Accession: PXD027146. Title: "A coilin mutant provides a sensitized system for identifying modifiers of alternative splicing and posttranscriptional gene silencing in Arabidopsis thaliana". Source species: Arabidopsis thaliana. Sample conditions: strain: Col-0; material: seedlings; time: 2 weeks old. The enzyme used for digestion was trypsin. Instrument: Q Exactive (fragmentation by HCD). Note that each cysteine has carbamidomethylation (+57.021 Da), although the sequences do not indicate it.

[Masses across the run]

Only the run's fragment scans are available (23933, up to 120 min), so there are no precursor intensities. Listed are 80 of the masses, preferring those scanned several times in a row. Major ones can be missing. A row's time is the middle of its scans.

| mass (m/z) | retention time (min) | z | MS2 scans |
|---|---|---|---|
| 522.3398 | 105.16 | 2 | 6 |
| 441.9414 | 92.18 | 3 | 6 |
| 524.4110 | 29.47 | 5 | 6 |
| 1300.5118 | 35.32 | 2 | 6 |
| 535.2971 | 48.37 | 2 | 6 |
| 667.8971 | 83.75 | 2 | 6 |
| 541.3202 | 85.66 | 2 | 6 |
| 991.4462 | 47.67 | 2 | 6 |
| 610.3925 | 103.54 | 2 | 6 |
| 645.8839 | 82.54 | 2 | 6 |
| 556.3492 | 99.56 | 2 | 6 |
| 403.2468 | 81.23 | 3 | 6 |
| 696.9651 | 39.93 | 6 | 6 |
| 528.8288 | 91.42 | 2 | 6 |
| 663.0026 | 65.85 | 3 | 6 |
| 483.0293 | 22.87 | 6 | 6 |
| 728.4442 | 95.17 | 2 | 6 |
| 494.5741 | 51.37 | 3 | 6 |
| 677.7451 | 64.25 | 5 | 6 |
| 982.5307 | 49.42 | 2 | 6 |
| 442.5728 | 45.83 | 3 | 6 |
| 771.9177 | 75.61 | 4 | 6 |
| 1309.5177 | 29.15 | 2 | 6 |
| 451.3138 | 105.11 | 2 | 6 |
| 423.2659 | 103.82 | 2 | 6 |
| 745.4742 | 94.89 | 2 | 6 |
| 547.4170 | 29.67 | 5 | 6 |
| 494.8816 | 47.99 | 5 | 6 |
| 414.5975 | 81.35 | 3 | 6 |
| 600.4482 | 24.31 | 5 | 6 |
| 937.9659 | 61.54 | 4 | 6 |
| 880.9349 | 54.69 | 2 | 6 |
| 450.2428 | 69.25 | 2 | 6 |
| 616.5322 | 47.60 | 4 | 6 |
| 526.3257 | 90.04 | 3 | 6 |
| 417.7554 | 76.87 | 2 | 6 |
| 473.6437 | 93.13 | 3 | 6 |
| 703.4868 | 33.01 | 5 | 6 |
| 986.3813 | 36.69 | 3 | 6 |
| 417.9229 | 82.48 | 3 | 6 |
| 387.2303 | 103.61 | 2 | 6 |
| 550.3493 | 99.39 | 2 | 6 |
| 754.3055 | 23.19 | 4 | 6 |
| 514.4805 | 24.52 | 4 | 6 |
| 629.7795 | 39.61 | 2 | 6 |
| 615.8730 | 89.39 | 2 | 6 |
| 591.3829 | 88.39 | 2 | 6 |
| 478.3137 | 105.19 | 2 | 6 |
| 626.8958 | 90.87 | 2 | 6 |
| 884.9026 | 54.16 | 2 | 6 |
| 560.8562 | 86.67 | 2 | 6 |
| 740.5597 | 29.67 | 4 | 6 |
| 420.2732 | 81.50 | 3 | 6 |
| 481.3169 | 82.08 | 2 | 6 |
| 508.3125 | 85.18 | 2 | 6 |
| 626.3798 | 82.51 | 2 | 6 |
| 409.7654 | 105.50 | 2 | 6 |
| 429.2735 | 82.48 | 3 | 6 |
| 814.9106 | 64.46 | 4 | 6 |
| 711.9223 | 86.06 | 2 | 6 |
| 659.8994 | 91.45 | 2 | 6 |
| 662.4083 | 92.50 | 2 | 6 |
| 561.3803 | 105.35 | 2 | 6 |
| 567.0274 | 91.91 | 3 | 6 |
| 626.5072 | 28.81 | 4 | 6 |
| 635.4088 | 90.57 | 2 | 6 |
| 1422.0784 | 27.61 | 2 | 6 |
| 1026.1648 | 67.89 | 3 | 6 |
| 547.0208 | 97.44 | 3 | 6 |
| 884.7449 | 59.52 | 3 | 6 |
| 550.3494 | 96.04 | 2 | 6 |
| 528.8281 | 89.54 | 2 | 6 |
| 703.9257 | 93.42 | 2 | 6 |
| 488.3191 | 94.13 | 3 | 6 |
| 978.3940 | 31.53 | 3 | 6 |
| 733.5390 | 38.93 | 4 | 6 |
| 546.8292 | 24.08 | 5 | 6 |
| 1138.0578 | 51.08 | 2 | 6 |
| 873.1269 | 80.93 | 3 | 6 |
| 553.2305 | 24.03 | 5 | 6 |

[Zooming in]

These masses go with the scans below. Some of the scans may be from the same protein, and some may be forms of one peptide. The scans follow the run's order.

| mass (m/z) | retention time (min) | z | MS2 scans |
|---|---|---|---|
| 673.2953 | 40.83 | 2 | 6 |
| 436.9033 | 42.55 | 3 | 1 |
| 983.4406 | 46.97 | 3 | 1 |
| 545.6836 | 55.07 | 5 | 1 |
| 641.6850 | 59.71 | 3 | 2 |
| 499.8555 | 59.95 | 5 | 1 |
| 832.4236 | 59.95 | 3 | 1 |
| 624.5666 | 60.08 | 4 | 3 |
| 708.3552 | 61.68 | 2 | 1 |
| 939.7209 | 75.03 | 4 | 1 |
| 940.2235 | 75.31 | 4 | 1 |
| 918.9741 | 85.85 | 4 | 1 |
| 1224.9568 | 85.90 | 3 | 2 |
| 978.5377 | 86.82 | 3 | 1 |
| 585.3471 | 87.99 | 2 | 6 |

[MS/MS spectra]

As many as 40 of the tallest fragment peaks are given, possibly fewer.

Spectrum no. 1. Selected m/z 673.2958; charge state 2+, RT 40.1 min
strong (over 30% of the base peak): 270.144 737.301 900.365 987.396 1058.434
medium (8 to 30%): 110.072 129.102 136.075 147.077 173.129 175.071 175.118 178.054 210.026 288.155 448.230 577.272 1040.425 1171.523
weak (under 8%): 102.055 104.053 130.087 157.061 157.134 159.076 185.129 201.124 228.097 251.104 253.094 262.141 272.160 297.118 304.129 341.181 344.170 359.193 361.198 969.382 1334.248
Assignments: y(8) = 1058.434; y(7) = 987.396; b(3)-H2O = 270.144; y(6) = 900.365; y(5) = 737.301; Y immonium = 136.075; b(3) = 288.155; y(3) = 448.230; b(2) = 175.071; y(1) = 175.118; int. SI-CO = 173.129; y(4) = 577.272; y(8)-H2O = 1040.425; y(9) = 1171.523; a(2) = 147.077; int. IA = 185.129; int. IA-CO = 157.134; int. SIA = 272.160; b(4) = 359.193; y(7)-H2O = 969.382; E immonium = 102.055; y(2) = 361.198; int. SY = 251.104; b(2)-H2O = 157.061; y(2)-NH3 = 344.170; b(4)-H2O = 341.181; int. SI = 201.124; int. AS = 159.076
Best candidate: SSIASYCESWR
Conf.: 99%
Also possible: n/a
Source protein: hypothetical protein (AT9943_LOCUS17021, A0A7G2F1H0)

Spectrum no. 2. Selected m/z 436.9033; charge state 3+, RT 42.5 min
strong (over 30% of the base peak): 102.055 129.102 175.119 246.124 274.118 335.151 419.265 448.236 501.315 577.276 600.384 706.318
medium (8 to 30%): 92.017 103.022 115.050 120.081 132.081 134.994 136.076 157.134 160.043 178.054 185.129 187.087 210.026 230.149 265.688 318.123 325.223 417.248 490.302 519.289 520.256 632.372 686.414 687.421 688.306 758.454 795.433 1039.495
Assignments: y(4) = 577.276; y(1) = 175.119; y(2) = 335.151; y(3) = 448.236; y(5) = 706.318; E immonium = 102.055; F immonium = 120.081; b(4) = 490.302; y(2)-NH3 = 318.123; y(5)-H2O = 688.306; b(2) = 230.149; b(3)-H2O = 325.223
Best candidate: TKLFIEEICR
Conf.: 99%
Also possible: n/a
Source protein: UDP-glucose 4-epimerase 2 (UGE2, Q9T0A7) (or a close relative)

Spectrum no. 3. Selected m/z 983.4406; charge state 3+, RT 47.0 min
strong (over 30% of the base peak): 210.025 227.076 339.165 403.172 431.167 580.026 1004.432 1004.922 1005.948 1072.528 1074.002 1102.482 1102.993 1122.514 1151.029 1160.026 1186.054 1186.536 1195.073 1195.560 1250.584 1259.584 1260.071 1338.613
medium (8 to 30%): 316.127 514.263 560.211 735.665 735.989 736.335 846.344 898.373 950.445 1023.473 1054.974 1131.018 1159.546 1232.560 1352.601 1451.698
Assignments: y(21) 2+ = 1195.073; a(3) = 403.172; y(21)-NH3 2+ = 1186.536; y(21)-H2O 2+ = 1186.054; y(9) = 1072.528; b(3) = 431.167; y(20)-NH3 2+ = 1151.029; y(19)-NH3 2+ = 1122.514; y(22) 2+ = 1259.584; y(11) = 1338.613; y(18) 2+ = 1074.002; y(22)-H2O 2+ = 1250.584; b(2)-H2O = 227.076; b(4) = 560.211; y(19) 2+ = 1131.018; y(4) = 514.263; y(20) 2+ = 1159.546; y(23) 2+ = 1352.601; y(12) = 1451.698; y(17) 2+ = 1023.473; int. WE = 316.127
Best candidate: (carb)-SNWEAGNTFTCSVLHEGLHNHHTEK
Conf.: 40%
Also possible: n/a

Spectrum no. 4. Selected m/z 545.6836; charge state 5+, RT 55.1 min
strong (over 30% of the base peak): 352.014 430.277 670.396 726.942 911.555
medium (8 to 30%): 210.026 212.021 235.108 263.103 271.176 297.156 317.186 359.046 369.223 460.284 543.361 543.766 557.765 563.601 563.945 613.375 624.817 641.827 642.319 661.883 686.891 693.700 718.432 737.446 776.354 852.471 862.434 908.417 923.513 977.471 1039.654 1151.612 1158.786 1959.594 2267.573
Assignments: y(4) = 430.277; y(5) = 543.361; y(12) 2+ = 641.827; y(7) 2+ = 369.223; y(8) = 852.471; y(7) = 737.446; b(15) 3+ = 563.601; a(3) = 317.186; y(9) = 923.513; y(11) = 1151.612; y(2)-NH3 = 271.176; b(7)-NH3 = 642.319
Best candidate: TKDGTGVRDYIHVMDLADGHIAALR
Conf.: 90%
Also possible: n/a
Source protein: UDP-glucose 4-epimerase 2 (UGE2, Q9T0A7)

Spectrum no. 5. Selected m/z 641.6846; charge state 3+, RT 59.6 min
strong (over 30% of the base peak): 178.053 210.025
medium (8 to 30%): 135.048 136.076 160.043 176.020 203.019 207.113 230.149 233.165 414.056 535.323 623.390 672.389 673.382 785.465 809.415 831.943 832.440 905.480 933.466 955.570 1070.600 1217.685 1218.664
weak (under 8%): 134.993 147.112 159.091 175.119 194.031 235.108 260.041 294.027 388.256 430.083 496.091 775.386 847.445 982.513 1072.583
Assignments: a(2) = 233.165; y(6) = 672.389; y(5) = 535.323; y(16) 2+ = 905.480; y(15) 2+ isotope = 832.440; y(7) = 785.465; y(12) 2+ = 673.382; y(10) = 1070.600; y(15) 2+ = 831.943; y(9) = 955.570; y(1) = 147.112; y(4) = 388.256
Best candidate: IFSETKFDAVIHFAGLK
Conf.: 99%
Also possible: n/a
Source protein: UDP-glucose 4-epimerase 2 (UGE2, Q9T0A7) (or a close relative)

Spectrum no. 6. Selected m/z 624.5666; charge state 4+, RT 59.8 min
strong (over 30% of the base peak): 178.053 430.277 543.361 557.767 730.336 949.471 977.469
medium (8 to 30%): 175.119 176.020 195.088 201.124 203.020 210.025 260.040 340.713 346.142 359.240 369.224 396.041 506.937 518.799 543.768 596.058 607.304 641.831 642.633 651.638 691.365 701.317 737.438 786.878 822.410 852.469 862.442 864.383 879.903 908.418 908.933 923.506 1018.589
Against scan 4, the neutral mass is about 229.14 Da lighter. Shared peaks include scan 4's y(4), y(5), y(7), y(7) 2+, y(8), y(9) and y(12) 2+.
Assignments: y(4) = 430.277; b(9) = 977.469; y(5) = 543.361; b(10) 2+ = 557.767; b(13) 2+ = 730.336; a(9) = 949.471; y(7) 2+ = 369.224; y(12) 2+ = 641.831; y(7) = 737.438; y(1) = 175.119; b(8) = 864.383; y(8) = 852.469; y(9) = 923.506; b(17) 2+ = 908.418; b(16) 2+ = 879.903; b(14) 2+ = 786.878; b(7) = 701.317; y(14) 3+ = 506.937; b(11) 2+ = 607.304; int. GH = 195.088; y(13) 2+ = 691.365; y(3) = 359.240; y(6) 2+ = 340.713; int. VMD = 346.142; b(18) 3+ = 651.638; y(10) 2+ = 518.799
Best candidate: DGTGVRDYIHVMDLADGHIAALR
Conf.: 99%
Also possible: n/a
Source protein: UDP-glucose 4-epimerase 2 (UGE2, Q9T0A7)

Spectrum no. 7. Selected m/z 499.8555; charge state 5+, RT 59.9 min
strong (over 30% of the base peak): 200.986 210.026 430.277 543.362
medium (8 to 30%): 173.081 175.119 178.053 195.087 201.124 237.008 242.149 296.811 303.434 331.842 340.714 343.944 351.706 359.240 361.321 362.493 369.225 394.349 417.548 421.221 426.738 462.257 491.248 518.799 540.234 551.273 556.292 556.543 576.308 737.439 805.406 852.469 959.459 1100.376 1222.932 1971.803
Same neutral mass as scan 6, at another charge and at about the same time. Shared peaks include scan 6's y(3), y(4), y(5), y(6) 2+, y(7), y(7) 2+, y(8) and y(10) 2+.
Assignments: y(4) = 430.277; y(5) = 543.362; y(1) = 175.119; y(8) = 852.469; y(8) 2+ = 426.738; y(3) = 359.240; y(7) 2+ = 369.225; y(9) 2+ = 462.257; b(9)-H2O = 959.459; y(11) 2+ = 576.308; int. GH = 195.087; y(10) 2+ = 518.799; y(7) = 737.439; y(6) 2+ = 340.714
Best candidate: DGTGVRDYIHVMDLADGHIAALR
Conf.: 90%
Also possible: n/a
Source protein: UDP-glucose 4-epimerase 2 (UGE2, Q9T0A7)

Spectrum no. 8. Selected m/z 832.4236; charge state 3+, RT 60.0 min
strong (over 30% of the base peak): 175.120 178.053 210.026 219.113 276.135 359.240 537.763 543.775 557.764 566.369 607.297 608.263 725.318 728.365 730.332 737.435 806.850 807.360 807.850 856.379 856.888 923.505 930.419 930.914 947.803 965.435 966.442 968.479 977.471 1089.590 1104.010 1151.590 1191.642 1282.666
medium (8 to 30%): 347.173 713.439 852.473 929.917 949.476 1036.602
Same neutral mass as scan 7, in a different charge state and at about the same time. The peaks in common include scan 7's y(1), y(3), y(7) and y(8).
Assignments: b(9) = 977.471; b(10) 2+ = 557.764; y(12) = 1282.666; b(13) 2+ = 730.332; y(7) = 737.435; y(1) = 175.120; y(9) = 923.505; y(3) = 359.240; b(11) 2+ = 607.297; y(10) = 1036.602; a(9) = 949.476; y(8) = 852.473
Best candidate: DGTGVRDYIHVMDLADGHIAALR
Conf.: 90%
Also possible: n/a
Source protein: UDP-glucose 4-epimerase 2 (UGE2, Q9T0A7)

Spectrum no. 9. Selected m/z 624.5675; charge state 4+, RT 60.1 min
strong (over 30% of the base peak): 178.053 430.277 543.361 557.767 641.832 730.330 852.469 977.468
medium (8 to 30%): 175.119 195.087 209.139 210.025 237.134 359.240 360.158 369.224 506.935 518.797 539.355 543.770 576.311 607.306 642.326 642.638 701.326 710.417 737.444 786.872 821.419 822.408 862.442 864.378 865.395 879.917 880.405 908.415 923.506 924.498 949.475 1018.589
The same neutral mass as scan 7, at another charge and at about the same time. Recurring here: that scan's y(3), y(4), y(5), y(7), y(7) 2+, y(8), y(10) 2+ and y(11) 2+.
Assignments: y(4) = 430.277; b(9) = 977.468; y(5) = 543.361; b(10) 2+ = 557.767; b(13) 2+ = 730.330; y(12) 2+ = 641.832; y(8) = 852.469; y(9) = 923.506; a(9) = 949.475; b(8) = 864.378; b(17) 2+ = 908.415; y(10)-H2O = 1018.589; b(11) 2+ = 607.306; y(7) = 737.444; y(7) 2+ = 369.224; y(1) = 175.119; b(16) 2+ = 879.917; b(7) = 701.326; int. GH = 195.087; y(3) = 359.240; y(11) 2+ = 576.311; y(14) 3+ = 506.935; int. HV-CO = 209.139; int. MDL = 360.158; y(10) 2+ = 518.797; b(14) 2+ = 786.872; int. HV = 237.134
Best candidate: DGTGVRDYIHVMDLADGHIAALR
Conf.: 99%
Also possible: n/a
Source protein: UDP-glucose 4-epimerase 2 (UGE2, Q9T0A7)

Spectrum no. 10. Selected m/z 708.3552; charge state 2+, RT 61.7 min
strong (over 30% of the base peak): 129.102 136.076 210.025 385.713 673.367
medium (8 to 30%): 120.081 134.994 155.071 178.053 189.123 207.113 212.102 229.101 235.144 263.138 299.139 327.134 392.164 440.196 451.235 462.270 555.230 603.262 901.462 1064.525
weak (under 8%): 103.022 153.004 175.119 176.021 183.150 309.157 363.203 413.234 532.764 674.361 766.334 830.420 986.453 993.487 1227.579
Assignments: Y immonium = 136.076; b(6) = 673.367; b(7) 2+ = 385.713; b(4) = 462.270; int. YV-CO = 235.144; b(8) = 901.462; y(2) = 189.123; a(2) = 207.113; int. PN = 212.102; F immonium = 120.081; int. YV = 263.138; int. PMY = 392.164; int. YY-CO = 299.139; b(8) 2+ = 451.235; b(9) = 1064.525; int. PMYY = 555.230; int. PM = 229.101; int. YY = 327.134; int. PNPM = 440.196; int. PNPMY = 603.262; b(9) 2+ = 532.764; b(10) = 1227.579; b(3) = 363.203; int. PNP = 309.157
Best candidate: SFKVPNPMYYVA
Conf.: 99%
Also possible: n/a
Source protein: a variant or close relative of hypothetical protein (AT9943_LOCUS17021, A0A7G2F1H0)

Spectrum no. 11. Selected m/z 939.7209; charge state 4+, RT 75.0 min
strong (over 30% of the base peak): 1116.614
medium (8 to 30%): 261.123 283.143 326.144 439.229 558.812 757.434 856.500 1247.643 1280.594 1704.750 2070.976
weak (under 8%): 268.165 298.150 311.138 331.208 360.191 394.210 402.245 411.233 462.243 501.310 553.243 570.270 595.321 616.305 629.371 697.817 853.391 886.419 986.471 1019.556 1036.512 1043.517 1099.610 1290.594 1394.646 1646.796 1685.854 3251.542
Assignments: y(10) = 1116.614; int. PNN = 326.144; y(11) = 1247.643; int. PNNL = 439.229; y(7) = 757.434; y(8) = 856.500; a(2) = 283.143; y(10) 2+ = 558.812; b(16) = 1704.750; int. PY = 261.123; b(20) = 2070.976; y(9) = 1019.556; y(15) = 1685.854; y(4) = 402.245; b(2) = 311.138; b(8) = 886.419; int. PLG = 268.165; b(19) 2+ = 986.471; y(5) = 501.310; int. PYVQQ = 616.305; y(6) = 629.371; int. PNNLM = 570.270; y(3) = 331.208; y(10)-NH3 = 1099.610; int. PVGAH = 462.243; b(12) = 1290.594; int. PYV = 360.191
Best candidate: YFNPVGAHPSGYIGEDPLGVPNNLMPYVQQVAVGR
Conf.: 90%
Also possible: n/a
Source protein: UDP-glucose 4-epimerase 2 (UGE2, Q9T0A7)

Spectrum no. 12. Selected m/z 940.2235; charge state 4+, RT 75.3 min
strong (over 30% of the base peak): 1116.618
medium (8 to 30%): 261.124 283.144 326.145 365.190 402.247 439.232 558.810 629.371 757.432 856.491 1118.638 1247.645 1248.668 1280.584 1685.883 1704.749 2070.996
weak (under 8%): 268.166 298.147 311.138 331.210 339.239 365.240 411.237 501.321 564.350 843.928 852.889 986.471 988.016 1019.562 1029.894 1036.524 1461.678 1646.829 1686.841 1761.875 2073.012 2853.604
Assignments: y(10) = 1116.618; int. PNN = 326.145; int. PNNL = 439.232; y(11) = 1247.645; y(10) 2+ = 558.810; y(7) = 757.432; y(8) = 856.491; a(2) = 283.144; b(16) = 1704.749; y(4) = 402.247; b(20) = 2070.996; y(15) = 1685.883; y(6) = 629.371; int. PY = 261.124; b(16) 2+ = 852.889; y(9) = 1019.562; b(19) 2+ = 986.471; b(2) = 311.138; int. PLG = 268.166; y(5) = 501.321; y(3) = 331.210
Best candidate: YFNPVGAHPSGYIGEDPLGVPNNLMPYVQQVAVGR as its M+2 isotope
Conf.: 85%
Also possible: n/a
Source protein: UDP-glucose 4-epimerase 2 (UGE2, Q9T0A7)

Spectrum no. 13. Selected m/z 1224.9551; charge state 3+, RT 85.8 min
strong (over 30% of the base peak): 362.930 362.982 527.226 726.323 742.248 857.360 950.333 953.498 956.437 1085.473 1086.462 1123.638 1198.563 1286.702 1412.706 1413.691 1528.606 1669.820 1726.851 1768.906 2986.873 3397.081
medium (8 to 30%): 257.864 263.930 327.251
Assignments: y(15) = 1669.820; y(6) = 726.323; y(12) = 1412.706; y(7) = 857.360; y(10) = 1198.563; y(9) = 1085.473; y(4) = 527.226; y(16) = 1768.906; b(12) = 1286.702; y(8) = 956.437; b(11) = 1123.638
Best candidate: AVGESVEKPLLYYNNNIVGTVTLLEVMAQYGCK
Conf.: 90%
Also possible: n/a
Source protein: UDP-glucose 4-epimerase 2 (UGE2, Q9T0A7)

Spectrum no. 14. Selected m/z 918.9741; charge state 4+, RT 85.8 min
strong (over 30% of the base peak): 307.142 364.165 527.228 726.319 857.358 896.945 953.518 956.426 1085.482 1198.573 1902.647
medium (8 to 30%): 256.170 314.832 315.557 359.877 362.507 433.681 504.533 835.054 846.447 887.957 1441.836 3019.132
Same neutral mass as scan 13, in a different charge state and at about the same time. Recurring here: that scan's y(4), y(6), y(7), y(8), y(9) and y(10).
Assignments: y(6) = 726.319; y(9) = 1085.482; y(8) = 956.426; y(7) = 857.358; y(3) = 364.165; y(10) = 1198.573; y(4) = 527.228; y(2) = 307.142
Best candidate: AVGESVEKPLLYYNNNIVGTVTLLEVMAQYGCK
Conf.: 90%
Also possible: n/a
Source protein: UDP-glucose 4-epimerase 2 (UGE2, Q9T0A7)

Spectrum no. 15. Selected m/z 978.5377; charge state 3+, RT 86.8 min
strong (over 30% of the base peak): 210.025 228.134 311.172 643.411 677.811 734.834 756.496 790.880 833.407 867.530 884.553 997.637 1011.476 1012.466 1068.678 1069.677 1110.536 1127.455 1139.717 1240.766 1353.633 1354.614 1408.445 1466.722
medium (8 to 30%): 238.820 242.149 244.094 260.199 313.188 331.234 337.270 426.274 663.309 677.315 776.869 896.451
Assignments: b(13) = 1353.633; y(8) = 884.553; y(7) = 756.496; y(9) = 997.637; y(10) isotope = 1069.677; y(12) = 1240.766; y(10) = 1068.678; b(14) = 1466.722; y(11) = 1139.717; b(15) 2+ = 790.880; y(6) = 643.411; y(8)-NH3 = 867.530; b(9) = 1011.476; b(10) = 1110.536; b(13) 2+ isotope = 677.811; int. IN = 228.134; int. AIQ = 313.188; b(13) 2+ = 677.315; b(8) = 896.451; y(3) = 331.234; int. AIQI = 426.274; int. IQ = 242.149; y(2) = 260.199; int. GGE = 244.094
Best candidate: ILACMHGLDVGGEINLTAAIQIAQLALK
Conf.: 99%
Also possible: n/a
Source protein: 26S proteasome non-ATPase regulatory subunit 4 homolog (RPN10, P55034)

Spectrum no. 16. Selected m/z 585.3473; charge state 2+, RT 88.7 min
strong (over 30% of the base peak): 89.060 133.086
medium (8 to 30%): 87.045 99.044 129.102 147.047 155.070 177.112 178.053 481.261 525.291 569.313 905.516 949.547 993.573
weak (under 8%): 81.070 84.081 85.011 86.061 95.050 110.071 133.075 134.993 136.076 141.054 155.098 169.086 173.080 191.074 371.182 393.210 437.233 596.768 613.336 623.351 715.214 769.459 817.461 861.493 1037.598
Assignments: none
Best candidate: unknown

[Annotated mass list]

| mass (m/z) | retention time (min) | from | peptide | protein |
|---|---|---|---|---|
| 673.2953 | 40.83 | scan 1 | SSIASYCESWR | hypothetical protein (A0A7G2F1H0) |
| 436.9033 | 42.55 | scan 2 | TKLFIEEICR | UGE2 (or a close relative) |
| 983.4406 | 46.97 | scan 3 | (carb)-SNWEAGNTFTCSVLHEGLHNHHTEK (only a guess) | - |
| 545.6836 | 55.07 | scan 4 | TKDGTGVRDYIHVMDLADGHIAALR | UGE2 |
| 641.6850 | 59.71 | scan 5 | IFSETKFDAVIHFAGLK | UGE2 (or a close relative) |
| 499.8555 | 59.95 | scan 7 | DGTGVRDYIHVMDLADGHIAALR | UGE2 |
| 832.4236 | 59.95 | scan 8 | DGTGVRDYIHVMDLADGHIAALR | UGE2 |
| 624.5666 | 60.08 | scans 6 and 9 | DGTGVRDYIHVMDLADGHIAALR | UGE2 |
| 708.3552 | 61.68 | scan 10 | SFKVPNPMYYVA | a variant or close relative of hypothetical protein (A0A7G2F1H0) |
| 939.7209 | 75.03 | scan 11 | YFNPVGAHPSGYIGEDPLGVPNNLMPYVQQVAVGR | UGE2 |
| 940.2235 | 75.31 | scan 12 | YFNPVGAHPSGYIGEDPLGVPNNLMPYVQQVAVGR as its M+2 isotope | UGE2 |
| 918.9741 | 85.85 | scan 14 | AVGESVEKPLLYYNNNIVGTVTLLEVMAQYGCK | UGE2 |
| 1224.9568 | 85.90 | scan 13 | AVGESVEKPLLYYNNNIVGTVTLLEVMAQYGCK | UGE2 |
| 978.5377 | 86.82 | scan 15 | ILACMHGLDVGGEINLTAAIQIAQLALK | RPN10 |
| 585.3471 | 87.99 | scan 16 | probably an ethoxylated polymer, one of a series with steps of C2H4O | - |

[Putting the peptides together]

- Scans 1 and 10: 2 peptides of hypothetical protein (AT9943_LOCUS17021, A0A7G2F1H0) or of its close relatives.
- Scans 2, 4, 5, 6, 7, 8, 9, 11, 12, 13 and 14: 6 peptides of UDP-glucose 4-epimerase 2 (UGE2, Q9T0A7). These scans cover residues 73-122, 156-165, 181-215 and 228-252 of its 350 residues. 2 of the peptides could also come from a close relative.